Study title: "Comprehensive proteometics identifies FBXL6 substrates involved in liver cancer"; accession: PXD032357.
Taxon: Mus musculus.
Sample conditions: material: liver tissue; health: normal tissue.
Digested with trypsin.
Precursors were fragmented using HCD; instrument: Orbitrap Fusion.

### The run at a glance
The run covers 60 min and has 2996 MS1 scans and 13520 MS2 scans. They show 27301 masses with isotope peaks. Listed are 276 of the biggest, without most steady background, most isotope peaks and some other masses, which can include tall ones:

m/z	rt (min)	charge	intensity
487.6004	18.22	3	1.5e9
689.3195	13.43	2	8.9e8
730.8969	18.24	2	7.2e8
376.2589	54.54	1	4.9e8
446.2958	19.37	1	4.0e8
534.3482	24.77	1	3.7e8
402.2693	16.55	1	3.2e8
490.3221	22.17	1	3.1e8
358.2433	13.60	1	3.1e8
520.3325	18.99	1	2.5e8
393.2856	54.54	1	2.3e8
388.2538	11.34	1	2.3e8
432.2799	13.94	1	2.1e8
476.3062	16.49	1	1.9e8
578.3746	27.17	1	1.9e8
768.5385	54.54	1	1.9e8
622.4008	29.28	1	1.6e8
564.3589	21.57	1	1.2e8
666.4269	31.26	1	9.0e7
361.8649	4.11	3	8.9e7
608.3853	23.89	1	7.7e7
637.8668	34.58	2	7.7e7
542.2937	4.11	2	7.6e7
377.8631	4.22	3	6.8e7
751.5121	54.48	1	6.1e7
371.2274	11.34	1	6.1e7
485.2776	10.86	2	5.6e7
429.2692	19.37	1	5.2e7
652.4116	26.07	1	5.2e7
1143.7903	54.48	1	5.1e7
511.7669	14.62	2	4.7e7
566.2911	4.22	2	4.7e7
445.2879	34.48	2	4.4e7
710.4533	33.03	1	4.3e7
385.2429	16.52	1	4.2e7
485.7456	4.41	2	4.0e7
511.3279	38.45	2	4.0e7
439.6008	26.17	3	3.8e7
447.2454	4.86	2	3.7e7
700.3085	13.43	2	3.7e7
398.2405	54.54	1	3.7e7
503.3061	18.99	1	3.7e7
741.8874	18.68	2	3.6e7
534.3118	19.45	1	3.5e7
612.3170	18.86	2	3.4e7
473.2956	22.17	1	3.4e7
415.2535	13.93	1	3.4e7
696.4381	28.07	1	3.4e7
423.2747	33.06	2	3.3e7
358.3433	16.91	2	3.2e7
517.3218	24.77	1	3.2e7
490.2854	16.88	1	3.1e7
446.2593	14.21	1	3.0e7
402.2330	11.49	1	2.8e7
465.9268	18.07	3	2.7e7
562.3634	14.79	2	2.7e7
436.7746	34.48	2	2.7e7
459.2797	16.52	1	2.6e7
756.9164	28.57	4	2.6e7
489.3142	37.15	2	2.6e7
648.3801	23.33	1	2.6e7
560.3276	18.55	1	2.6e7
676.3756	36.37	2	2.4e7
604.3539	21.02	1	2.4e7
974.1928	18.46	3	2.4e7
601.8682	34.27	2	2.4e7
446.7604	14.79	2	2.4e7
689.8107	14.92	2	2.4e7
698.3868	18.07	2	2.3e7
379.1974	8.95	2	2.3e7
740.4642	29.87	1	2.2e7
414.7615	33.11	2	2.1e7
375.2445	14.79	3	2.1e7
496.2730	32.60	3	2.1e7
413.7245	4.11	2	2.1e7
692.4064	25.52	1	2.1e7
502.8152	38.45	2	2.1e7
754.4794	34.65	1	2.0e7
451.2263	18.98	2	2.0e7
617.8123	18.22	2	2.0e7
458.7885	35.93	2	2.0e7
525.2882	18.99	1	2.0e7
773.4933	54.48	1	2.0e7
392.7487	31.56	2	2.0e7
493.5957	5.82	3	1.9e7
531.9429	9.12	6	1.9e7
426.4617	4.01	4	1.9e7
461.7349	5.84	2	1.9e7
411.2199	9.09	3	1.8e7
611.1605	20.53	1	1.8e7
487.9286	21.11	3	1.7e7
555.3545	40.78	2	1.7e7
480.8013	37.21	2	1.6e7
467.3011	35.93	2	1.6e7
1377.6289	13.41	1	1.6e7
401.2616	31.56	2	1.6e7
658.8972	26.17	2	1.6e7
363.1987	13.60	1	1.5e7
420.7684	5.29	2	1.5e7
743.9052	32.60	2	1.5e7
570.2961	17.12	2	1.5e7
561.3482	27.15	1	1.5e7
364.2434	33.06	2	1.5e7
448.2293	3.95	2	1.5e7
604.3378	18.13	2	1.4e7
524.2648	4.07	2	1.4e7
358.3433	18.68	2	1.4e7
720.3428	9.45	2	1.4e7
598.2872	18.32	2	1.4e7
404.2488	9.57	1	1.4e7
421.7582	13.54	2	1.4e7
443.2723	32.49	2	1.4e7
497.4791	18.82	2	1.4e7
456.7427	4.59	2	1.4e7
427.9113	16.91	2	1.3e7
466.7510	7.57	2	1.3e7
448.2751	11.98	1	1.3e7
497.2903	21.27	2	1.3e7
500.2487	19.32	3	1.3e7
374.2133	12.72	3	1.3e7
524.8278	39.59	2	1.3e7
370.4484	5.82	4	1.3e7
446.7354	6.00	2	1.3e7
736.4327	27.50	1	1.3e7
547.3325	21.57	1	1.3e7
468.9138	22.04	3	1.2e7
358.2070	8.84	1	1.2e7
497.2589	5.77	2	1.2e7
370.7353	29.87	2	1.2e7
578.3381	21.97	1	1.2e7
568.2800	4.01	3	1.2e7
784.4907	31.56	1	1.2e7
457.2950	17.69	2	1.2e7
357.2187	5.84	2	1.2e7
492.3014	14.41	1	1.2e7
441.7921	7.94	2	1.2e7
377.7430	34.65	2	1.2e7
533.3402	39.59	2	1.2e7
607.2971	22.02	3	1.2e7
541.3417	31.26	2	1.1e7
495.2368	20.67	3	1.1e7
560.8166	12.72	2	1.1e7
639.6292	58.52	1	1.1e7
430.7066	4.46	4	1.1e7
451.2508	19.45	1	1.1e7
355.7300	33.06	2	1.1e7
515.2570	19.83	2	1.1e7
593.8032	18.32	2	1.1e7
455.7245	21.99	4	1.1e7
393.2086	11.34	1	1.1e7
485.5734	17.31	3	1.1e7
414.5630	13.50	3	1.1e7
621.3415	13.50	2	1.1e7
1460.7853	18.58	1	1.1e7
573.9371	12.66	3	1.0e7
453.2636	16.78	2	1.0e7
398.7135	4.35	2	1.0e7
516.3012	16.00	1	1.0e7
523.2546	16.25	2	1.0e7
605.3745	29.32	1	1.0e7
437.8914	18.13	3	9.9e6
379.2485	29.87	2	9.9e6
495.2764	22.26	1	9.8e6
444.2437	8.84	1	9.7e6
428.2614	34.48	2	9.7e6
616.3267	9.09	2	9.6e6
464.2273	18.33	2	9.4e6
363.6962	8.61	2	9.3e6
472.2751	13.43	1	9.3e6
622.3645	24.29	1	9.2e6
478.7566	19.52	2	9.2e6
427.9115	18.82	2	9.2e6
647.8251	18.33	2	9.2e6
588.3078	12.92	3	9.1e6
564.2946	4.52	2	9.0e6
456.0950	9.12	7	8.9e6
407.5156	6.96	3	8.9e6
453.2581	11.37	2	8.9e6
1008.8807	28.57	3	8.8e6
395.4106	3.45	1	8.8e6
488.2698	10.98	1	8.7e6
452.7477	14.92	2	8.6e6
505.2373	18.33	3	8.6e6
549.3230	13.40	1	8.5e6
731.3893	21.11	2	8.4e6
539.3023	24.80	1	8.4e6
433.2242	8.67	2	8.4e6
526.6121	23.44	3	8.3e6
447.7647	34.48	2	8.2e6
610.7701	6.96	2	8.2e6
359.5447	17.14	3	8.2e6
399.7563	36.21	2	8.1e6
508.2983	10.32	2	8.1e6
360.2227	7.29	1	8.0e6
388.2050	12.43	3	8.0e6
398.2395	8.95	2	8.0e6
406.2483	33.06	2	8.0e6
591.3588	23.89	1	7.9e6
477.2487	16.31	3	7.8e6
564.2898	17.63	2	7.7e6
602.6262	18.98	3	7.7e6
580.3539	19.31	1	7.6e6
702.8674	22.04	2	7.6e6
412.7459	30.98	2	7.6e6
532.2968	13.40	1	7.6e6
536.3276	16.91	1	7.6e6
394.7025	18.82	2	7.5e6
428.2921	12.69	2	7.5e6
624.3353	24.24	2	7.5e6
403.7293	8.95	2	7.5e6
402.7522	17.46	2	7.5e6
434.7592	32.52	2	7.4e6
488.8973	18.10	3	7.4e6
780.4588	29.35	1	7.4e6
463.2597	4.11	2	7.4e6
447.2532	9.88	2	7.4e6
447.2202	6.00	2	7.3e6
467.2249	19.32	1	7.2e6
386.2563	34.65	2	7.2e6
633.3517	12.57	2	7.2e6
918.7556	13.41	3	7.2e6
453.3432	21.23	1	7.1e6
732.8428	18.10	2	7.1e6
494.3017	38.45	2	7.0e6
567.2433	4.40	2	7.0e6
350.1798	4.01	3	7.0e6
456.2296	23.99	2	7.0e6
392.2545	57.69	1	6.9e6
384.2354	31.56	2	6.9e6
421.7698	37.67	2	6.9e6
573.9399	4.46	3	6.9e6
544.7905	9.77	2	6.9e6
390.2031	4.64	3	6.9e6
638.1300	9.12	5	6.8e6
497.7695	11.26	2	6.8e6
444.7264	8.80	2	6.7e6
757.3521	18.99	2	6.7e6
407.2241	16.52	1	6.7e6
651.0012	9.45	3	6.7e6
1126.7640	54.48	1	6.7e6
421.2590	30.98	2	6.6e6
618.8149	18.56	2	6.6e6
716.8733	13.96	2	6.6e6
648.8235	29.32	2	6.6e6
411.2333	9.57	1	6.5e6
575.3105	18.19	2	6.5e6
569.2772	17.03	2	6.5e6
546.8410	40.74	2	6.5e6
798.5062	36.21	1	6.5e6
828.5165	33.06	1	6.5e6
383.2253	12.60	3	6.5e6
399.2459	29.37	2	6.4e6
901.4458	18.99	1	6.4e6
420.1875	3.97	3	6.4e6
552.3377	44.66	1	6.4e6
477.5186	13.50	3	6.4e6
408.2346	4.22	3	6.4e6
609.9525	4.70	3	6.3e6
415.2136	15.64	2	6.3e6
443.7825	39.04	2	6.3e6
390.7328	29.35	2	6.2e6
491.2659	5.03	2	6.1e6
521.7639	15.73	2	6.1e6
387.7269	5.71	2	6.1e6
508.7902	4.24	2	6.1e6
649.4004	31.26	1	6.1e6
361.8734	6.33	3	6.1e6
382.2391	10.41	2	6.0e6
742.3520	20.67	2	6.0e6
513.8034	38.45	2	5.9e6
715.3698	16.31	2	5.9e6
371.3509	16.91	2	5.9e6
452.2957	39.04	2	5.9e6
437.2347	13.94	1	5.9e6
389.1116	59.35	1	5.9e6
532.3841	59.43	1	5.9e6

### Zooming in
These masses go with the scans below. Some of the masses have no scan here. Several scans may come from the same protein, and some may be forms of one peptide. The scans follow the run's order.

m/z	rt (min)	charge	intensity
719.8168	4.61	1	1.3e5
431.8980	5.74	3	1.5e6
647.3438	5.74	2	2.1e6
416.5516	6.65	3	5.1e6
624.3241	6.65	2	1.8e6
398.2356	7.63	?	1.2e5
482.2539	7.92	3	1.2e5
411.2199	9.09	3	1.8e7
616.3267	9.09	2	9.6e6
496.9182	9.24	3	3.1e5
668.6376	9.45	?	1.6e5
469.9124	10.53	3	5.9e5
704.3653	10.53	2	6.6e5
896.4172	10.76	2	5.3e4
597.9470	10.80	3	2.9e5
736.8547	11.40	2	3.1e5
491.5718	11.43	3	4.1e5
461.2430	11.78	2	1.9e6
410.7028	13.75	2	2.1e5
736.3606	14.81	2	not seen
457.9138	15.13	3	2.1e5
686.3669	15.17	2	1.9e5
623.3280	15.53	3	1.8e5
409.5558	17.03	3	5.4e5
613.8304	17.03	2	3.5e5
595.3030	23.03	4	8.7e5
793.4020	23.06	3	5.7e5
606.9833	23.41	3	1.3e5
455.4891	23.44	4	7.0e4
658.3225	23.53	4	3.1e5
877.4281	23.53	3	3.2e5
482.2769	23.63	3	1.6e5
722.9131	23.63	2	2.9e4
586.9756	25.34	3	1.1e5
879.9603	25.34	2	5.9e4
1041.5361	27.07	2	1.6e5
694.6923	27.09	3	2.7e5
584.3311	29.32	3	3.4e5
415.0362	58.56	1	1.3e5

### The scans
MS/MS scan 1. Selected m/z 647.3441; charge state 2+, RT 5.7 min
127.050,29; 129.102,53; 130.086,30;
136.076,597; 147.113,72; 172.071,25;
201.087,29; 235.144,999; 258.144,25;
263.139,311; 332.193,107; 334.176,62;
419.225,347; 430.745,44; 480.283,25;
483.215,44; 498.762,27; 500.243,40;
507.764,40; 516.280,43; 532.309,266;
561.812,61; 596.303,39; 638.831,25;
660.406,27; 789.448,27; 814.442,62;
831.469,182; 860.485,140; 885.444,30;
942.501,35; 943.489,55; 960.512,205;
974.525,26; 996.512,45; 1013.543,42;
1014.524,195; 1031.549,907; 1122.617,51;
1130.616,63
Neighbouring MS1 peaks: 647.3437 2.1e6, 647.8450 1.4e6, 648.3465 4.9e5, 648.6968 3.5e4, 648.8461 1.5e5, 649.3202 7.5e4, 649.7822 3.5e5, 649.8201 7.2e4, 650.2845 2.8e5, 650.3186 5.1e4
Fragment annotation: 147.113 -> y1 | 332.193 -> y3 | 419.225 -> y4 | 532.309 -> y5 | 660.406 -> y6 | 789.448 -> y7 | 860.485 -> y8 | 430.745 -> y8++ | 480.283 -> y9++ | 1122.617 -> y10 | 561.812 -> y10++ | 172.071 -> b2 | 129.102 -> y1-H2O | 130.086 -> y1-NH3 | 258.144 -> y2-NH3 | 638.831 -> prec-NH3++ | 334.176 -> internal YVA | 136.076 -> Imm-Y
Leading candidate: GNYVAEKISGQK
Confidence: firm
Protein: Betaine--homocysteine S-methyltransferase 1 (Bhmt, O35490)

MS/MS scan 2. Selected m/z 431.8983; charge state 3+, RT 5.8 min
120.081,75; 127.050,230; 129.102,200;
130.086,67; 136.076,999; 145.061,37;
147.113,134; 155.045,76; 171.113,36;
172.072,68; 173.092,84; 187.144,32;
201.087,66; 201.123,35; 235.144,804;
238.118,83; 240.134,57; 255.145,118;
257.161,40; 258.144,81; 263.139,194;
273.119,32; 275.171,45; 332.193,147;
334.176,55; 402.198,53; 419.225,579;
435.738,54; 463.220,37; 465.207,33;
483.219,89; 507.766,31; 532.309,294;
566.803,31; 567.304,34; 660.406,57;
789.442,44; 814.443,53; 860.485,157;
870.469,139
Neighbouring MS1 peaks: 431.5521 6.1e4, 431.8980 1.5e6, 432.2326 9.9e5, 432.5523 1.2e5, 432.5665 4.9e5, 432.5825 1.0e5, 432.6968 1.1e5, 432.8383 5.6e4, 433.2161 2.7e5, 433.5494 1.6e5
Same neutral mass as scan 1, in a different charge state and at about the same time. Shared peaks include that scan's b2, y1, y3, y4, y5, y6, y7 and y8.
Fragment annotation: 147.113 -> y1 | 275.171 -> y2 | 332.193 -> y3 | 419.225 -> y4 | 532.309 -> y5 | 660.406 -> y6 | 789.442 -> y7 | 860.485 -> y8 | 172.072 -> b2 | 129.102 -> y1-H2O | 130.086 -> y1-NH3 | 257.161 -> y2-H2O | 258.144 -> y2-NH3 | 402.198 -> y4-NH3 | 155.045 -> b2-NH3 | 127.050 -> internal SG-H2O | 145.061 -> internal SG | 171.113 -> internal VA | 173.092 -> internal AE-CO | 201.087 -> internal AE | 201.123 -> internal IS | 235.144 -> internal YV-CO | 263.139 -> internal YV | 273.119 -> internal SGQ | 334.176 -> internal YVA | 463.220 -> internal YVAE | 136.076 -> Imm-Y
Leading candidate: GNYVAEKISGQK
Confidence: firm
Protein: Betaine--homocysteine S-methyltransferase 1 (Bhmt, O35490)

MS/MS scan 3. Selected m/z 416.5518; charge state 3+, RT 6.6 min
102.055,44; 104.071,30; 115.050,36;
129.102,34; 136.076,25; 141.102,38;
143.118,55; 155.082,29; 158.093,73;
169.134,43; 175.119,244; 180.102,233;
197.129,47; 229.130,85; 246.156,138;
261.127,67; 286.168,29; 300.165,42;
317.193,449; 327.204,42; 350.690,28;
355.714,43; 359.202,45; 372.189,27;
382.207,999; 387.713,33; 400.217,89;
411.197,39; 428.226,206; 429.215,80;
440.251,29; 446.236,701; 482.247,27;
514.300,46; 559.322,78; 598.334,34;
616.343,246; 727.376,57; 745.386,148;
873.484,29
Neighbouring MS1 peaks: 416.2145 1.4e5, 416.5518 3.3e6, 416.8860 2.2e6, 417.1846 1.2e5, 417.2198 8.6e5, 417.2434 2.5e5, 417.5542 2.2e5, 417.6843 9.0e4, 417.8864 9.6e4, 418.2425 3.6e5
Fragment annotation: 175.119 -> y1 | 246.156 -> y2 | 317.193 -> y3 | 446.236 -> y4 | 559.322 -> y5 | 616.343 -> y6 | 745.386 -> y7 | 261.127 -> b2 | 158.093 -> y1-NH3 | 229.130 -> y2-NH3 | 300.165 -> y3-NH3 | 428.226 -> y4-H2O | 598.334 -> y6-H2O | 727.376 -> y7-H2O | 197.129 -> b2-CH4SO | 372.189 -> internal K[+114.0429]E | 102.055 -> Imm-E
Leading candidate: LM[+15.9949]K[+114.0429]EGLEAAR
Confidence: firm
Protein: Betaine--homocysteine S-methyltransferase 1 (Bhmt, O35490)

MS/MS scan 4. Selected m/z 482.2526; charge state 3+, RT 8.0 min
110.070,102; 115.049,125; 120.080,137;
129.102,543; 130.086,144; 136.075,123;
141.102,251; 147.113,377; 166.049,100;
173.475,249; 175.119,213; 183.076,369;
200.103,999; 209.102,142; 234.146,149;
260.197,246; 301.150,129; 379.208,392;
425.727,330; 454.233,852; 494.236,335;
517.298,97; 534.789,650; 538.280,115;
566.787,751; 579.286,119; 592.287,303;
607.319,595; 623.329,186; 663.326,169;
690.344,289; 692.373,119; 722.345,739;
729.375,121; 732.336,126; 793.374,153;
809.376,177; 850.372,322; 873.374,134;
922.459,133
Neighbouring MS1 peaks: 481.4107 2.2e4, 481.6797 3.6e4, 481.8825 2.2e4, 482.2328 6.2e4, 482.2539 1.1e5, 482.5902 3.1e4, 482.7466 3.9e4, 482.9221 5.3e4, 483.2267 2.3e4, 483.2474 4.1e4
Fragment annotation: 147.113 -> y1 | 260.197 -> y2 | 517.298 -> y4 | 793.374 -> y6 | 566.787 -> y8++ | 623.329 -> y9++ | 200.103 -> b2 | 129.102 -> y1-H2O | 130.086 -> y1-NH3 | 729.375 -> y6-CH4SO | 534.789 -> y8-CH4SO++ | 183.076 -> b2-NH3 | 873.374 -> internal PK[+114.0429]M[+15.9949]EQE
Leading candidate: AQIPK[+114.0429]M[+15.9949]EQELK
Confidence: firm
Protein: DCN1-like protein 1 (Dcun1d1, Q9QZ73)

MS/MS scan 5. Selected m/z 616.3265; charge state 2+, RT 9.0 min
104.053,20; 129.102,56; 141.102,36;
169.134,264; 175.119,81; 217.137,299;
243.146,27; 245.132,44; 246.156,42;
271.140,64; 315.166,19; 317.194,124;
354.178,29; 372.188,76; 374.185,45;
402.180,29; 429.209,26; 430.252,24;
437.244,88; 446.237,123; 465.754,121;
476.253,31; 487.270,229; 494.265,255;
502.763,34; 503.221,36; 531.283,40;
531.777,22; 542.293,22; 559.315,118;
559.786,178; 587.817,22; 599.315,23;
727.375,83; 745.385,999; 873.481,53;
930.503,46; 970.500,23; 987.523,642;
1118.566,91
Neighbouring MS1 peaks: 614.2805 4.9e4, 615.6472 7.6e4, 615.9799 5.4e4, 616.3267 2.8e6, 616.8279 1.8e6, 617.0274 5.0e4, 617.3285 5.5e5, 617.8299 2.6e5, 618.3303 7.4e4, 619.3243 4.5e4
Compared with scan 3, this peptide measures about 16.00 Da lighter. Recurring here: scan 3's y1, y2, y3, y4, y5 and y7. Moved by the same mass: scan 3's b2 to 245.132.
Fragment annotation: 175.119 -> y1 | 246.156 -> y2 | 317.194 -> y3 | 446.237 -> y4 | 559.315 -> y5 | 745.385 -> y7 | 987.523 -> y8 | 494.265 -> y8++ | 1118.566 -> y9 | 559.786 -> y9++ | 245.132 -> b2 | 487.270 -> b3 | 429.209 -> y4-NH3 | 542.293 -> y5-NH3 | 599.315 -> y6-NH3 | 727.375 -> y7-H2O | 970.500 -> y8-NH3 | 217.137 -> a2 | 354.178 -> internal K[+114.0429]E-H2O | 372.188 -> internal K[+114.0429]E | 374.185 -> internal MK[+114.0429] | 104.053 -> Imm-M
Leading candidate: LMK[+114.0429]EGLEAAR
Confidence: firm
Protein: Betaine--homocysteine S-methyltransferase 1 (Bhmt, O35490)

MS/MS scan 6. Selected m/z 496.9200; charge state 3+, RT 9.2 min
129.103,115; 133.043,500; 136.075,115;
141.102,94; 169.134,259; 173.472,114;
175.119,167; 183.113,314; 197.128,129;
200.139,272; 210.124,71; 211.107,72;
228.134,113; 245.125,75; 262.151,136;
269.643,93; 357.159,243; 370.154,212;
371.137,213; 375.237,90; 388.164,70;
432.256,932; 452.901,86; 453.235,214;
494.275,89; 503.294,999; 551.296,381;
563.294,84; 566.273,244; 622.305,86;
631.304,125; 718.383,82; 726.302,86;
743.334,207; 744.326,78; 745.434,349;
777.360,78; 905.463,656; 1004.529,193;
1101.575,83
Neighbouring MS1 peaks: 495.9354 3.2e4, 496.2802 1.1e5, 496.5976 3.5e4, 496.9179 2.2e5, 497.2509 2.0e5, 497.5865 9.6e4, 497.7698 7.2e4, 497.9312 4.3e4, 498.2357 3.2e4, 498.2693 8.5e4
Fragment annotation: 175.119 -> y1 | 262.151 -> y2 | 375.237 -> y3 | 432.256 -> y4 | 503.294 -> y5 | 745.434 -> y6 | 905.463 -> y7 | 453.235 -> y7++ | 1004.529 -> y8 | 1101.575 -> y9 | 551.296 -> y9++ | 228.134 -> b2 | 388.164 -> b3 | 245.125 -> y2-NH3 | 622.305 -> y10-H2O++ | 210.124 -> b2-H2O | 211.107 -> b2-NH3 | 370.154 -> b3-H2O | 371.137 -> b3-NH3 | 566.273 -> b5-H2O | 726.302 -> b6-H2O | 200.139 -> a2 | 169.134 -> internal PV-CO | 197.128 -> internal PV | 357.159 -> internal VC[+57.0215]P | 133.043 -> Imm-C(cam)
Leading candidate: QVC[+57.0215]PVC[+57.0215]K[+114.0429]AGISR
Confidence: firm
Protein: E3 ubiquitin-protein ligase RNF185 (Rnf185, Q91YT2)

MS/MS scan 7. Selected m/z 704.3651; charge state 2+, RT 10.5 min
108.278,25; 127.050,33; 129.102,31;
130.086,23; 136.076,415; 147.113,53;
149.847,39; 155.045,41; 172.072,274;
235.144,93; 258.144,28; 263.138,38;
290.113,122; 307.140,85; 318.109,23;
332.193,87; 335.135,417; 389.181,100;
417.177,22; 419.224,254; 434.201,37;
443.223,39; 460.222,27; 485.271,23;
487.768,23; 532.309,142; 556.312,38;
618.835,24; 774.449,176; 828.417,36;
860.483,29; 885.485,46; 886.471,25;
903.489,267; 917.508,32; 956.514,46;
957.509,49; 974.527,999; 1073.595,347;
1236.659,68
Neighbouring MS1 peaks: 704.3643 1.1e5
Relative to scan 1, the neutral mass is about 114.04 Da heavier. Shared peaks include that scan's b2, y1, y3, y4 and y5. Moved by the same mass, divided by the ion's charge: that scan's y6 to 774.449, y7 to 903.489, y8 to 974.527, y8++ to 487.768, y10 to 1236.659.
Fragment annotation: 147.113 -> y1 | 332.193 -> y3 | 419.224 -> y4 | 532.309 -> y5 | 774.449 -> y6 | 903.489 -> y7 | 974.527 -> y8 | 487.768 -> y8++ | 1073.595 -> y9 | 1236.659 -> y10 | 618.835 -> y10++ | 172.072 -> b2 | 335.135 -> b3 | 434.201 -> b4 | 129.102 -> y1-H2O | 130.086 -> y1-NH3 | 258.144 -> y2-NH3 | 885.485 -> y7-H2O | 886.471 -> y7-NH3 | 956.514 -> y8-H2O | 155.045 -> b2-NH3 | 318.109 -> b3-NH3 | 417.177 -> b4-NH3 | 307.140 -> a3 | 235.144 -> internal YV-CO | 263.138 -> internal YV | 443.223 -> internal AEK[+114.0429] | 485.271 -> internal EK[+114.0429]I | 556.312 -> internal AEK[+114.0429]I | 136.076 -> Imm-Y | 957.509 -> y8-H2O iso1
Leading candidate: GNYVAEK[+114.0429]ISGQK
Confidence: firm
Protein: Betaine--homocysteine S-methyltransferase 1 (Bhmt, O35490)

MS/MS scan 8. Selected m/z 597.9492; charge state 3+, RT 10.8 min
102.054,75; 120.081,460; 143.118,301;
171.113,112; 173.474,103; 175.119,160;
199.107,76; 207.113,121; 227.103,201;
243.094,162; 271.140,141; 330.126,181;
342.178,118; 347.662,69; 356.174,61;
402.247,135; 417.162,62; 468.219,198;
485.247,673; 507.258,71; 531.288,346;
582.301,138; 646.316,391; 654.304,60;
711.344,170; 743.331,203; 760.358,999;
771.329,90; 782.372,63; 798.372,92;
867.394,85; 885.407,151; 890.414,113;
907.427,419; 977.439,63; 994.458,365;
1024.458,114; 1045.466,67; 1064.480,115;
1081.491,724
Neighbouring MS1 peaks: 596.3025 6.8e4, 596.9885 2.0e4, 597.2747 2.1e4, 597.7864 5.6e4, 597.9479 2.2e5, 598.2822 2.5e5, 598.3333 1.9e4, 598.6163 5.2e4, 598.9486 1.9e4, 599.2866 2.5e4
Fragment annotation: 175.119 -> y1 | 402.247 -> y3 | 531.288 -> y4 | 646.316 -> y5 | 760.358 -> y6 | 907.427 -> y7 | 994.458 -> y8 | 1081.491 -> y9 | 654.304 -> y11++ | 485.247 -> b4 | 582.301 -> b5 | 711.344 -> b6 | 356.174 -> b6++ | 798.372 -> b7 | 885.407 -> b8 | 743.331 -> y6-NH3 | 977.439 -> y8-NH3 | 468.219 -> b4-NH3 | 347.662 -> b6-NH3++ | 867.394 -> b8-H2O | 199.107 -> internal PE-CO | 227.103 -> internal PE | 102.054 -> Imm-E | 120.081 -> Imm-F
Leading candidate: AK[+114.0429]GNPESSFNDENLR
Confidence: firm
Protein: Cytochrome P450 2D11 (Cyp2d11, P24457)

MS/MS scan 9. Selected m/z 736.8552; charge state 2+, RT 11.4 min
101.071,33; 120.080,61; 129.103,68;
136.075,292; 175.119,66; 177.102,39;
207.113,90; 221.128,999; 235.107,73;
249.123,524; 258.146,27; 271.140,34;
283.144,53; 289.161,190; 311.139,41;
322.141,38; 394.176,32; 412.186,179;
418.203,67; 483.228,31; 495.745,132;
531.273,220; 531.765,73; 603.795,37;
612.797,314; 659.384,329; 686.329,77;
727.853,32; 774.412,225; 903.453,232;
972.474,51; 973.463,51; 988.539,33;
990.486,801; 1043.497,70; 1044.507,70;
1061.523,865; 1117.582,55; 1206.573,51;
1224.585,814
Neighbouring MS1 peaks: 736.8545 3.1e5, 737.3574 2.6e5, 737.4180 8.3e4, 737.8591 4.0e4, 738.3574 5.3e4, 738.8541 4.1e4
Fragment annotation: 175.119 -> y1 | 289.161 -> y2 | 418.203 -> y3 | 659.384 -> y5 | 774.412 -> y6 | 903.453 -> y7 | 990.486 -> y8 | 495.745 -> y8++ | 1061.523 -> y9 | 1224.585 -> y10 | 612.797 -> y10++ | 686.329 -> y11++ | 249.123 -> b2 | 412.186 -> b3 | 483.228 -> b4 | 972.474 -> y8-H2O | 973.463 -> y8-NH3 | 1206.573 -> y10-H2O | 603.795 -> y10-H2O++ | 394.176 -> b3-H2O | 221.128 -> a2 | 727.853 -> prec-H2O++ | 207.113 -> internal YA-CO | 235.107 -> internal YA | 283.144 -> internal FY-CO | 311.139 -> internal FY | 322.141 -> internal YAS | 120.080 -> Imm-F | 136.075 -> Imm-Y
Leading candidate: TFYASEDKLENR
Confidence: firm
Protein: Betaine--homocysteine S-methyltransferase 1 (Bhmt, O35490)

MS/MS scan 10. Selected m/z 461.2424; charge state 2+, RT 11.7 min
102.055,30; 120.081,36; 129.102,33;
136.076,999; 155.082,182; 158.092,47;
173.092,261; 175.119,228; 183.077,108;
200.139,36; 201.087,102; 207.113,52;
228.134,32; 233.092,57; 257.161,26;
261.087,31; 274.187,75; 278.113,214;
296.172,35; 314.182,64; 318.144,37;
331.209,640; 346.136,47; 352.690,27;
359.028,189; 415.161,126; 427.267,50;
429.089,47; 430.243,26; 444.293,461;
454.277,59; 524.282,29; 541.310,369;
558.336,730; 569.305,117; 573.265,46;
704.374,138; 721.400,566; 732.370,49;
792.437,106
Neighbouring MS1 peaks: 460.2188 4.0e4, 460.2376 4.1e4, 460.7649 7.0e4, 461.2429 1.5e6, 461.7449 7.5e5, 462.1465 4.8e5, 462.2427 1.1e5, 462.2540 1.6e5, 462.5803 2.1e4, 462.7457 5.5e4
Fragment annotation: 175.119 -> y1 | 274.187 -> y2 | 331.209 -> y3 | 444.293 -> y4 | 558.336 -> y5 | 721.400 -> y6 | 792.437 -> y7 | 201.087 -> b2 | 158.092 -> y1-NH3 | 257.161 -> y2-NH3 | 314.182 -> y3-NH3 | 427.267 -> y4-NH3 | 541.310 -> y5-NH3 | 704.374 -> y6-NH3 | 352.690 -> y6-NH3++ | 183.077 -> b2-H2O | 346.136 -> b3-H2O | 573.265 -> b5-H2O | 102.055 -> a1 | 173.092 -> a2 | 200.139 -> internal NL-CO | 228.134 -> internal NL | 278.113 -> internal YN | 136.076 -> Imm-Y
Leading candidate: EAYNLGVR
Confidence: firm
Protein: Betaine--homocysteine S-methyltransferase 1 (Bhmt, O35490)

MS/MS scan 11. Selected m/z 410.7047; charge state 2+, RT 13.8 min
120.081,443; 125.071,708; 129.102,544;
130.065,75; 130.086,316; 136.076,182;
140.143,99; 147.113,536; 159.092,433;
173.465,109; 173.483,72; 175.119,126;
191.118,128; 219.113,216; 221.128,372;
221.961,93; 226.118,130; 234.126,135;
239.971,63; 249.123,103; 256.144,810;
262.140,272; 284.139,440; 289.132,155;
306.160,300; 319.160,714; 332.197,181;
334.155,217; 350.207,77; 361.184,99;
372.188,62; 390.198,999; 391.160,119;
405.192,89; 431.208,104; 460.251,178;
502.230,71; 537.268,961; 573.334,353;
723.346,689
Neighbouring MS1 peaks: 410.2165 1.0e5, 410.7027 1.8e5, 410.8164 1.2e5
Fragment annotation: 147.113 -> y1 | 262.140 -> y2 | 319.160 -> y3 | 390.198 -> y4 | 537.268 -> y5 | 723.346 -> y6 | 284.139 -> b2 | 431.208 -> b3 | 129.102 -> y1-H2O | 130.086 -> y1-NH3 | 372.188 -> y4-H2O | 256.144 -> a2 | 191.118 -> internal FA-CO | 219.113 -> internal FA | 306.160 -> internal WF-CO | 334.155 -> internal WF | 391.160 -> internal FAGD | 405.192 -> internal WFA | 120.081 -> Imm-F | 159.092 -> Imm-W
Leading candidate: PWFAGDK
Confidence: firm
Protein: Glutathione S-transferase Mu 1 (Gstm1, P10649) (or a close relative)

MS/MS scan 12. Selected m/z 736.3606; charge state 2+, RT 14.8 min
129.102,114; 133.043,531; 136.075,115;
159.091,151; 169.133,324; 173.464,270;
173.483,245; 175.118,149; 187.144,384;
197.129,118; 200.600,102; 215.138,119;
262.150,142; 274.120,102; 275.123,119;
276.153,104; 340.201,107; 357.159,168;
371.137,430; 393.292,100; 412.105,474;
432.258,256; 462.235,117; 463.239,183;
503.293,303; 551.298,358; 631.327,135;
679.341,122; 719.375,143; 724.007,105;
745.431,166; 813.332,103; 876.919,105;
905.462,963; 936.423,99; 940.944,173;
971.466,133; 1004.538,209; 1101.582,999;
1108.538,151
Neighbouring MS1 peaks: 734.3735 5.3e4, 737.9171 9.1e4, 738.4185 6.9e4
Against scan 6, this peptide measures about 17.03 Da lighter. Recurring here: that scan's y2, y4, y5, y6, y7, y8, y9 and y9++. Moved by the same mass: that scan's b3 to 371.137.
Fragment annotation: 175.118 -> y1 | 262.150 -> y2 | 432.258 -> y4 | 503.293 -> y5 | 745.431 -> y6 | 905.462 -> y7 | 1004.538 -> y8 | 1101.582 -> y9 | 551.298 -> y9++ | 371.137 -> b3 | 169.133 -> internal PV-CO | 197.129 -> internal PV | 357.159 -> internal VC[+57.0215]P | 133.043 -> Imm-C(cam)
Leading candidate: [-17.0265]-QVC[+57.0215]PVC[+57.0215]K[+114.0429]AGISR
Confidence: firm
Protein: E3 ubiquitin-protein ligase RNF185 (Rnf185, Q91YT2)

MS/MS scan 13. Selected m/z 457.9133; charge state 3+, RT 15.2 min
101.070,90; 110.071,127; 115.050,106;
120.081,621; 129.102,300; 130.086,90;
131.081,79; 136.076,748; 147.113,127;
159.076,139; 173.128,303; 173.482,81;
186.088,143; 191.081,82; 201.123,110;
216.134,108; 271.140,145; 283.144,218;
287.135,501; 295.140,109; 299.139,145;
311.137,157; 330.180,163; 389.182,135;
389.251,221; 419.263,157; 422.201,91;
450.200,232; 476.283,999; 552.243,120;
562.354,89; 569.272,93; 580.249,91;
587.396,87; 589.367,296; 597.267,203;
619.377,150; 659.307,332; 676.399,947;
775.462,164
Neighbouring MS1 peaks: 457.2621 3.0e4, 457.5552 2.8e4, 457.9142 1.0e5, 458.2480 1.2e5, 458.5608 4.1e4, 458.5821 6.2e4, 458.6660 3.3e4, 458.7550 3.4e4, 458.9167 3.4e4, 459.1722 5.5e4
Fragment annotation: 147.113 -> y1 | 389.251 -> y2 | 476.283 -> y3 | 589.367 -> y4 | 676.399 -> y5 | 775.462 -> y6 | 159.076 -> b2 | 287.135 -> b3 | 450.200 -> b4 | 597.267 -> b5 | 129.102 -> y1-H2O | 130.086 -> y1-NH3 | 131.081 -> a2 | 422.201 -> a4 | 569.272 -> a5 | 173.128 -> internal SI-CO | 186.088 -> internal GQ | 201.123 -> internal SI | 283.144 -> internal YF-CO | 311.137 -> internal YF | 330.180 -> internal SK[+114.0429] | 101.070 -> Imm-Q | 120.081 -> Imm-F | 136.076 -> Imm-Y
Leading candidate: TGQYFVSISK[+114.0429]K
Confidence: firm
Protein: N-acetyltransferase family 8 member 2 (Nat8f2, Q8CHQ9)

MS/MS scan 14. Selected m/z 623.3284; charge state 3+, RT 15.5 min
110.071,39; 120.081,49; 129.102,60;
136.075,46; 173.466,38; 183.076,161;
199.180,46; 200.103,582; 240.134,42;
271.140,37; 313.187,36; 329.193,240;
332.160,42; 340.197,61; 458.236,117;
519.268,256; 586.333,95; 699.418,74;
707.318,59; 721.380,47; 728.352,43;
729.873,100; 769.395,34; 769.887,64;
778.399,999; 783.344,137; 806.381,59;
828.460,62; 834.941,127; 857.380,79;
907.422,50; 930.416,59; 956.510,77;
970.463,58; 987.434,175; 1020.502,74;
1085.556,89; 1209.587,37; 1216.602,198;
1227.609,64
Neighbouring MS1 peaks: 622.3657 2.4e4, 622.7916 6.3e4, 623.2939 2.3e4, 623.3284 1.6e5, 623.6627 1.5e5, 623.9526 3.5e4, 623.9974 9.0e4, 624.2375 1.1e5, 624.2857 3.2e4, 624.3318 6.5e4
Compared with scan 4, this peptide measures about 423.23 Da heavier. Shared peaks include scan 4's b2. Moved by the same mass, divided by the ion's charge: that scan's y6 to 1216.602 (y10 here), y8++ to 778.399 (y12++ here), y9++ to 834.941 (y13++ here).
Fragment annotation: 329.193 -> y3 | 458.236 -> y4 | 586.333 -> y5 | 699.418 -> y6 | 828.460 -> y7 | 956.510 -> y8 | 1085.556 -> y9 | 1216.602 -> y10 | 729.873 -> y11++ | 778.399 -> y12++ | 519.268 -> y12+++ | 834.941 -> y13++ | 200.103 -> b2 | 313.187 -> b3 | 769.395 -> y12-H2O++ | 769.887 -> y12-NH3++ | 183.076 -> b2-NH3 | 340.197 -> internal PK[+114.0429] | 857.380 -> internal PK[+114.0429]MEQE
Leading candidate: AQIPK[+114.0429]MEQELKEPGR
Confidence: firm
Protein: DCN1-like protein 1 (Dcun1d1, Q9QZ73)

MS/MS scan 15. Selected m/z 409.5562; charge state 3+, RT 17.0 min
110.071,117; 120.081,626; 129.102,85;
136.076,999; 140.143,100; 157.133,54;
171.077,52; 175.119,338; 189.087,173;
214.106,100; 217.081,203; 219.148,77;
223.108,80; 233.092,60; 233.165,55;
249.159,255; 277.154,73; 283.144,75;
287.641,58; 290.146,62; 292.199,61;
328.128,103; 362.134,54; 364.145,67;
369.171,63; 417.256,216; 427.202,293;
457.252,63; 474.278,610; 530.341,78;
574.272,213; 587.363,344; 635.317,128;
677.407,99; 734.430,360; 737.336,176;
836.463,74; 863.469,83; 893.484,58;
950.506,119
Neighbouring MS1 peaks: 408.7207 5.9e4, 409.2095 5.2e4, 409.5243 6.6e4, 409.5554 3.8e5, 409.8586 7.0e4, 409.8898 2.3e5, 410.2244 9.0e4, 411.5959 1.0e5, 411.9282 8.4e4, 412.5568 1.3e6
Fragment annotation: 175.119 -> y1 | 417.256 -> y2 | 474.278 -> y3 | 587.363 -> y4 | 734.430 -> y5 | 863.469 -> y6 | 950.506 -> y7 | 277.154 -> b2 | 457.252 -> y3-NH3 | 249.159 -> a2 | 189.087 -> internal SE-CO | 217.081 -> internal SE | 120.081 -> Imm-F | 136.076 -> Imm-Y
Leading candidate: LYSEFLGK[+114.0429]R
Confidence: firm
Protein: Glutathione S-transferase Mu 1 (Gstm1, P10649) (or a close relative)

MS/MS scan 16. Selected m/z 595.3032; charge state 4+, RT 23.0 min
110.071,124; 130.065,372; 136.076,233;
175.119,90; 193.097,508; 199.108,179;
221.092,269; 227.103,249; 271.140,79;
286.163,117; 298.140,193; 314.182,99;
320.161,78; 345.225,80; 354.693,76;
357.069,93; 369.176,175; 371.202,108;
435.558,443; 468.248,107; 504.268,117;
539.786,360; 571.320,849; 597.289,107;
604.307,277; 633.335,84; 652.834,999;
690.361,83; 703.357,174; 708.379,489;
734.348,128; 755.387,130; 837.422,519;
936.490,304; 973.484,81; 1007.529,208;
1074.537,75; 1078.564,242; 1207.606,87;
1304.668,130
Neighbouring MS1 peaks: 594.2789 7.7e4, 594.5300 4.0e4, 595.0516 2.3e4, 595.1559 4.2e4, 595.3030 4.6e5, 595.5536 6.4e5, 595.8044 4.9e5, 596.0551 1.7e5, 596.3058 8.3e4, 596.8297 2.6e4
Fragment annotation: 175.119 -> y1 | 345.225 -> y3 | 571.320 -> y5 | 286.163 -> y5++ | 708.379 -> y6 | 354.693 -> y6++ | 837.422 -> y7 | 936.490 -> y8 | 1007.529 -> y9 | 504.268 -> y9++ | 1078.564 -> y10 | 539.786 -> y10++ | 1207.606 -> y11 | 604.307 -> y11++ | 1304.668 -> y12 | 652.834 -> y12++ | 435.558 -> y12+++ | 703.357 -> y13++ | 221.092 -> b2 | 320.161 -> b3 | 633.335 -> b5 | 690.361 -> b6 | 973.484 -> b8 | 1074.537 -> b9 | 193.097 -> a2 | 199.108 -> internal TP | 227.103 -> internal PE | 298.140 -> internal PEA | 314.182 -> internal K[+114.0429]A | 369.176 -> internal PEAA | 371.202 -> internal K[+114.0429]AG | 468.248 -> internal PEAAV | 597.289 -> internal PEAAVE | 110.071 -> Imm-H | 136.076 -> Imm-Y
Leading candidate: GYVK[+114.0429]AGPWTPEAAVEHPEAVR
Confidence: firm
Protein: Betaine--homocysteine S-methyltransferase 1 (Bhmt, O35490)

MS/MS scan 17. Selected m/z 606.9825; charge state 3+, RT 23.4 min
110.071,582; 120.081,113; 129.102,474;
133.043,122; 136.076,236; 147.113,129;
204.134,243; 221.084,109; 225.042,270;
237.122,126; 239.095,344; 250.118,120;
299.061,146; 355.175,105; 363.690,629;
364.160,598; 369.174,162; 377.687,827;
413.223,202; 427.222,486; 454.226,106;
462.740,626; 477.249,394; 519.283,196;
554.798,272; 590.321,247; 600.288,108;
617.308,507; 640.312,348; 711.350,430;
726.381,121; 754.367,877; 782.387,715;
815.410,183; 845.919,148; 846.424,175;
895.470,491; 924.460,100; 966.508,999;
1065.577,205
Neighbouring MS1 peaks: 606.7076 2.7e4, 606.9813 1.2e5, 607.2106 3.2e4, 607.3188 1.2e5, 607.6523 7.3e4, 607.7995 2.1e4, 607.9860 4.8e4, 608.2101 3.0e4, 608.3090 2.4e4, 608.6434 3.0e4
Fragment annotation: 147.113 -> y1 | 204.134 -> y2 | 477.249 -> y4 | 640.312 -> y5 | 711.350 -> y6 | 782.387 -> y7 | 895.470 -> y8 | 966.508 -> y9 | 1065.577 -> y10 | 845.919 -> y16++ | 617.308 -> b6 | 754.367 -> b7 | 377.687 -> b7++ | 427.222 -> b8++ | 462.740 -> b9++ | 519.283 -> b10++ | 554.798 -> b11++ | 590.321 -> b12++ | 129.102 -> y1-H2O | 369.174 -> b7-NH3++ | 454.226 -> b9-NH3++ | 110.071 -> Imm-H | 133.043 -> Imm-C(cam) | 136.076 -> Imm-Y | 846.424 -> y16++ iso1
Leading candidate: KGVTAC[+57.0215]HVALAAYLC[+57.0215]GK
Confidence: firm
Protein: Thiosulfate sulfurtransferase (Tst, P52196)

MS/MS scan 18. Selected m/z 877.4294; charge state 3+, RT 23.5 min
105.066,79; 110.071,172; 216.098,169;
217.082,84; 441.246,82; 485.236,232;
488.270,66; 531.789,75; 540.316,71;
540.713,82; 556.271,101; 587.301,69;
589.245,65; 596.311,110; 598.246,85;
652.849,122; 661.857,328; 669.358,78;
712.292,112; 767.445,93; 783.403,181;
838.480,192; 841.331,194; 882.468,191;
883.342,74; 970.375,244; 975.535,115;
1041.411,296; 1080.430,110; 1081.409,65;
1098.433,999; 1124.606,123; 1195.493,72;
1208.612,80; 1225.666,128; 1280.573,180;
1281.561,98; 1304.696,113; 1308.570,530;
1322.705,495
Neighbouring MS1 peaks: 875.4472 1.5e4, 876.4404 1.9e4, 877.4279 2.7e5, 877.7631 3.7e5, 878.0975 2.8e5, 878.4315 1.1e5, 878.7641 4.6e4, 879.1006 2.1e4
Fragment annotation: 485.236 -> y4 | 556.271 -> y5 | 669.358 -> y6 | 783.403 -> y7 | 882.468 -> y8 | 1124.606 -> y9 | 1322.705 -> y11 | 661.857 -> y11++ | 216.098 -> b2 | 712.292 -> b6 | 841.331 -> b7 | 970.375 -> b8 | 1041.411 -> b9 | 1098.433 -> b10 | 1195.493 -> b11 | 598.246 -> b11++ | 1308.570 -> b12 | 1304.696 -> y11-H2O | 652.849 -> y11-H2O++ | 1080.430 -> b10-H2O | 1081.409 -> b10-NH3 | 540.713 -> b10-H2O++ | 589.245 -> b11-H2O++ | 1280.573 -> a12 | 217.082 -> internal SE | 441.246 -> internal PTK[+114.0429] | 540.316 -> internal PTK[+114.0429]V | 767.445 -> internal PTK[+114.0429]VNL | 110.071 -> Imm-H
Leading candidate: SQTEEHEEAGPLPTK[+114.0429]VNLAHSEI
Confidence: firm
Protein: Transmembrane protein 59 (Tmem59, Q9QY73)

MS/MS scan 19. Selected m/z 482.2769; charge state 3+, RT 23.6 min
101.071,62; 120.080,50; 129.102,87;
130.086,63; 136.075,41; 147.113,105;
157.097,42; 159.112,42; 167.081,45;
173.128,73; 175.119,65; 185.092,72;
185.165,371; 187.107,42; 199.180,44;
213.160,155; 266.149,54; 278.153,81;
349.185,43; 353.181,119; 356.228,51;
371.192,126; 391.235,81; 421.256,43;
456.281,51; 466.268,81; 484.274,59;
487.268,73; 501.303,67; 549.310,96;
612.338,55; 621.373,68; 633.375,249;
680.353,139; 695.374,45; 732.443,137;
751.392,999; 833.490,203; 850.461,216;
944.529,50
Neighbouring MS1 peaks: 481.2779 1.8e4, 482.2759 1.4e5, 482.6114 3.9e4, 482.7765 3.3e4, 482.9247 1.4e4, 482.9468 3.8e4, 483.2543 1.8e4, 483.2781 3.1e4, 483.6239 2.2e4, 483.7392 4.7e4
Fragment annotation: 147.113 -> y1 | 278.153 -> y2 | 391.235 -> y3 | 633.375 -> y4 | 732.443 -> y5 | 833.490 -> y6 | 185.092 -> b2 | 371.192 -> b4 | 484.274 -> b5 | 612.338 -> b6 | 129.102 -> y1-H2O | 130.086 -> y1-NH3 | 944.529 -> y7-NH3 | 167.081 -> b2-H2O | 266.149 -> b3-H2O | 353.181 -> b4-H2O | 466.268 -> b5-H2O | 695.374 -> b7-H2O | 157.097 -> a2 | 456.281 -> a5 | 487.268 -> internal K[+114.0429]LM | 101.071 -> Imm-Q
Leading candidate: PSVSLQTVK[+114.0429]LMK
Confidence: firm
Protein: Betaine--homocysteine S-methyltransferase 1 (Bhmt, O35490)

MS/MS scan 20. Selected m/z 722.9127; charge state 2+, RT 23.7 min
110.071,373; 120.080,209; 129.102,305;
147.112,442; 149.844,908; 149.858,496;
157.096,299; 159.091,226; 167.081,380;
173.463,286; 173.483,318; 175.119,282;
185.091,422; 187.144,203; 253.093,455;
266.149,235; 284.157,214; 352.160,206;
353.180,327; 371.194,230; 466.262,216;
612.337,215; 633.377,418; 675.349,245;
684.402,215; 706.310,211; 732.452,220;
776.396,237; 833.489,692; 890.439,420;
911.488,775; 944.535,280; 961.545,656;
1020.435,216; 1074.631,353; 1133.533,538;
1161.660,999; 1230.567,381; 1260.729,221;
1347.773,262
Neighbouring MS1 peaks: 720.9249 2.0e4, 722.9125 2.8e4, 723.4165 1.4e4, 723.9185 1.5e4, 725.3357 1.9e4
The same neutral mass as scan 19, in a different charge state and at about the same time. Shared peaks include that scan's b2, b4, b6, y1, y4, y5 and y6.
Fragment annotation: 147.112 -> y1 | 633.377 -> y4 | 732.452 -> y5 | 833.489 -> y6 | 961.545 -> y7 | 1074.631 -> y8 | 1161.660 -> y9 | 1260.729 -> y10 | 1347.773 -> y11 | 185.091 -> b2 | 284.157 -> b3 | 371.194 -> b4 | 612.337 -> b6 | 129.102 -> y1-H2O | 944.535 -> y7-NH3 | 167.081 -> b2-H2O | 266.149 -> b3-H2O | 353.180 -> b4-H2O | 466.262 -> b5-H2O | 157.096 -> a2
Leading candidate: PSVSLQTVK[+114.0429]LMK
Confidence: firm
Protein: Betaine--homocysteine S-methyltransferase 1 (Bhmt, O35490)

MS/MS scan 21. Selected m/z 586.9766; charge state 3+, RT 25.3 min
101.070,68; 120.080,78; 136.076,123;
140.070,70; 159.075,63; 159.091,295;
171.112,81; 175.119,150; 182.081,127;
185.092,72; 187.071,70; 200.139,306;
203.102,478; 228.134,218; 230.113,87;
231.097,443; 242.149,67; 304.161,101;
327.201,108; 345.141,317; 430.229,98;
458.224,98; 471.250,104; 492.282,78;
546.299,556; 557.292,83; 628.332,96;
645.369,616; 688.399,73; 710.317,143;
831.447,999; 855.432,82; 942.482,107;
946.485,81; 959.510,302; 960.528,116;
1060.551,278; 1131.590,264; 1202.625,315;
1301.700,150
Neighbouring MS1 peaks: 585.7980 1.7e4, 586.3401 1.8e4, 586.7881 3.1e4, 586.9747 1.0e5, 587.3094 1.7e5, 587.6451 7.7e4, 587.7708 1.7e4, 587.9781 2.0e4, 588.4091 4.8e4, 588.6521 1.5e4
Fragment annotation: 175.119 -> y1 | 304.161 -> y2 | 546.299 -> y3 | 645.369 -> y4 | 831.447 -> y5 | 959.510 -> y6 | 1060.551 -> y7 | 1131.590 -> y8 | 1202.625 -> y9 | 1301.700 -> y10 | 231.097 -> b2 | 345.141 -> b3 | 458.224 -> b4 | 557.292 -> b5 | 628.332 -> b6 | 942.482 -> y6-NH3 | 471.250 -> y6-H2O++ | 203.102 -> a2 | 430.229 -> a4 | 171.112 -> internal VA | 200.139 -> internal NI-CO | 228.134 -> internal NI | 230.113 -> internal TQ | 242.149 -> internal VAA | 327.201 -> internal NIV | 101.070 -> Imm-Q | 159.091 -> Imm-W
Leading candidate: TENIVAATQWVK[+114.0429]ER
Confidence: firm
Protein: Cis-retinol/3alpha hydroxysterol short-chain dehydrogenase-like protein (Rdh16f2, Q8K3M1)

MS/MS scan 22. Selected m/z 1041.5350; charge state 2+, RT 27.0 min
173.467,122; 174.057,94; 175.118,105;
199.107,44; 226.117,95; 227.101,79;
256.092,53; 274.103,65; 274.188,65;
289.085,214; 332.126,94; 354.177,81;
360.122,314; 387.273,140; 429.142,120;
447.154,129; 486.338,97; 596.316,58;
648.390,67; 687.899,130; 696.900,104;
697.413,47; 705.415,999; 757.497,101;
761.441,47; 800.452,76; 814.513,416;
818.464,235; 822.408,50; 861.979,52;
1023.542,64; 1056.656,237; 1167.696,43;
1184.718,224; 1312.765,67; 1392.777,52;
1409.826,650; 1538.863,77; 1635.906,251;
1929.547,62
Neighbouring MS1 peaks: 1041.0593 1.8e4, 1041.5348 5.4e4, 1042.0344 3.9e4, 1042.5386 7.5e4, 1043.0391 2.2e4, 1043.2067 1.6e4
Fragment annotation: 175.118 -> y1 | 274.188 -> y2 | 387.273 -> y3 | 486.338 -> y4 | 757.497 -> y7 | 814.513 -> y8 | 1056.656 -> y9 | 1184.718 -> y10 | 1312.765 -> y11 | 1409.826 -> y12 | 705.415 -> y12++ | 1538.863 -> y13 | 1635.906 -> y14 | 818.464 -> y14++ | 861.979 -> y15++ | 174.057 -> b1 | 289.085 -> b2 | 360.122 -> b3 | 447.154 -> b4 | 1167.696 -> y10-NH3 | 1392.777 -> y12-NH3 | 696.900 -> y12-NH3++ | 429.142 -> b4-H2O | 332.126 -> a3 | 199.107 -> internal PE-CO | 226.117 -> internal PQ | 227.101 -> internal PE | 256.092 -> internal DAS-H2O | 274.103 -> internal DAS | 354.177 -> internal PQQ | 596.316 -> internal PQQK[+114.0429] | 822.408 -> internal PEPQQK[+114.0429]
Leading candidate: [+42.0106]-MDASPEPQQK[+114.0429]GGTLVLVR
Confidence: firm
Protein: Sulfate anion transporter 1 (Slc26a1, P58735)

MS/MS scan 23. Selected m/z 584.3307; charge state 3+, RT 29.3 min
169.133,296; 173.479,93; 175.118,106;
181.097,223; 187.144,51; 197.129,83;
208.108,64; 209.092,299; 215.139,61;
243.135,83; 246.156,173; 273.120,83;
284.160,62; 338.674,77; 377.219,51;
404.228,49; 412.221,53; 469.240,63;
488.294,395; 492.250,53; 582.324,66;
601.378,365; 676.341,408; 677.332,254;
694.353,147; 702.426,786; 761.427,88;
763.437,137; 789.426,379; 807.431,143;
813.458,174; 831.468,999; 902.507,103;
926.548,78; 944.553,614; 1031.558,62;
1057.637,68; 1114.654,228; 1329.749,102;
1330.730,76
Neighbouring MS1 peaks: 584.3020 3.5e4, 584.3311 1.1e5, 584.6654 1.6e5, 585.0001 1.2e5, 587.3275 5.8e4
Fragment annotation: 175.118 -> y1 | 246.156 -> y2 | 488.294 -> y3 | 601.378 -> y4 | 702.426 -> y5 | 831.468 -> y6 | 944.553 -> y7 | 1057.637 -> y8 | 1114.654 -> y9 | 1329.749 -> y11 | 763.437 -> y13++ | 694.353 -> b7 | 807.431 -> b8 | 813.458 -> y6-H2O | 926.548 -> y7-H2O | 208.108 -> b2-H2O | 209.092 -> b2-NH3 | 404.228 -> b4-H2O | 492.250 -> b5-NH3 | 676.341 -> b7-H2O | 677.332 -> b7-NH3 | 789.426 -> b8-H2O | 902.507 -> b9-H2O | 1031.558 -> b10-H2O | 169.133 -> internal PV-CO | 187.144 -> internal TL-CO | 197.129 -> internal PV | 215.139 -> internal TL | 243.135 -> internal LE | 273.120 -> internal SQG | 284.160 -> internal PVS | 412.221 -> internal PVSQ | 469.240 -> internal PVSQG | 582.324 -> internal PVSQGL
Leading candidate: QPPVSQGLLETLK[+114.0429]AR
Confidence: firm
Protein: Sulfate anion transporter 1 (Slc26a1, P58735)

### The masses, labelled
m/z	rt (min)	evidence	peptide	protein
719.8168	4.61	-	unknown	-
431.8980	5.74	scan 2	GNYVAEKISGQK	Bhmt
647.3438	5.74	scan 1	GNYVAEKISGQK	Bhmt
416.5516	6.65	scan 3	LM[+15.9949]K[+114.0429]EGLEAAR	Bhmt
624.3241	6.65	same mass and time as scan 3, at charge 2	LM[+15.9949]K[+114.0429]EGLEAAR	Bhmt
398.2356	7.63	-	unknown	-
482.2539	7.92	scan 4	AQIPK[+114.0429]M[+15.9949]EQELK	Dcun1d1
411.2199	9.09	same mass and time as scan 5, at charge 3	LMK[+114.0429]EGLEAAR	Bhmt
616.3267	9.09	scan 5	LMK[+114.0429]EGLEAAR	Bhmt
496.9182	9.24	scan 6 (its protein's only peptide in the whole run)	QVC[+57.0215]PVC[+57.0215]K[+114.0429]AGISR	Rnf185 (rests on one peptide)
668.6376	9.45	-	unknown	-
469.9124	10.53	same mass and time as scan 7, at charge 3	GNYVAEK[+114.0429]ISGQK	Bhmt
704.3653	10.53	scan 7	GNYVAEK[+114.0429]ISGQK	Bhmt
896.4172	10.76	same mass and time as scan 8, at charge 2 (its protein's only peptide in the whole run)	AK[+114.0429]GNPESSFNDENLR	Cyp2d11 (rests on one peptide)
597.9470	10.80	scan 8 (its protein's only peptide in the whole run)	AK[+114.0429]GNPESSFNDENLR	Cyp2d11 (rests on one peptide)
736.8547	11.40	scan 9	TFYASEDKLENR	Bhmt
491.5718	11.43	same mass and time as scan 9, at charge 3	TFYASEDKLENR	Bhmt
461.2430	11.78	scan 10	EAYNLGVR	Bhmt
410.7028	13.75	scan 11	PWFAGDK	Gstm1 (or a close relative)
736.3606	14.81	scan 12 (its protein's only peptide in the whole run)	[-17.0265]-QVC[+57.0215]PVC[+57.0215]K[+114.0429]AGISR	Rnf185 (rests on one peptide)
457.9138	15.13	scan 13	TGQYFVSISK[+114.0429]K	Nat8f2
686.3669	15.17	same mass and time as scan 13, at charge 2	TGQYFVSISK[+114.0429]K	Nat8f2
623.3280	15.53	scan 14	AQIPK[+114.0429]MEQELKEPGR	Dcun1d1
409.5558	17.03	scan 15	LYSEFLGK[+114.0429]R	Gstm1 (or a close relative)
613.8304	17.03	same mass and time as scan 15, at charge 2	LYSEFLGK[+114.0429]R	Gstm1 (or a close relative)
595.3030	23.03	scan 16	GYVK[+114.0429]AGPWTPEAAVEHPEAVR	Bhmt
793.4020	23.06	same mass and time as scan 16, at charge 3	GYVK[+114.0429]AGPWTPEAAVEHPEAVR	Bhmt
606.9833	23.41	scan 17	KGVTAC[+57.0215]HVALAAYLC[+57.0215]GK	Tst
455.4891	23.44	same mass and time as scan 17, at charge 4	KGVTAC[+57.0215]HVALAAYLC[+57.0215]GK	Tst
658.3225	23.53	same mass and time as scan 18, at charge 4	SQTEEHEEAGPLPTK[+114.0429]VNLAHSEI	Tmem59
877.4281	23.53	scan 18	SQTEEHEEAGPLPTK[+114.0429]VNLAHSEI	Tmem59
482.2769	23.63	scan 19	PSVSLQTVK[+114.0429]LMK	Bhmt
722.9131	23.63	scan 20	PSVSLQTVK[+114.0429]LMK	Bhmt
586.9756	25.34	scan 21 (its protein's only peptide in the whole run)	TENIVAATQWVK[+114.0429]ER	Rdh16f2 (rests on one peptide)
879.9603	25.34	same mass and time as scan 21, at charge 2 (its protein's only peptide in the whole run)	TENIVAATQWVK[+114.0429]ER	Rdh16f2 (rests on one peptide)
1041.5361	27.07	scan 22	[+42.0106]-MDASPEPQQK[+114.0429]GGTLVLVR	Slc26a1
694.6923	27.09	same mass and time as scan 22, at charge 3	[+42.0106]-MDASPEPQQK[+114.0429]GGTLVLVR	Slc26a1
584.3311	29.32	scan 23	QPPVSQGLLETLK[+114.0429]AR	Slc26a1
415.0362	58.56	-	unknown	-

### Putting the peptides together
- Scans 1, 2, 3, 5, 7, 9, 10, 16, 19 and 20: 6 peptides of Betaine--homocysteine S-methyltransferase 1 (Bhmt, O35490). These scans cover residues 37-57, 75-98, 221-239 and 287-294 of its 407 residues.
- Scans 4 and 14: 2 peptides of DCN1-like protein 1 (Dcun1d1, Q9QZ73). These scans cover residues 139-153 of its 259 residues.
- Scans 11 and 15: 2 peptides of Glutathione S-transferase Mu 1 (Gstm1, P10649). These scans cover residues 137-152 of its 218 residues. Each could also come from a close relative.
- Scans 22 and 23: 2 peptides of Sulfate anion transporter 1 (Slc26a1, P58735). These scans cover residues 1-18 and 20-34 of its 704 residues.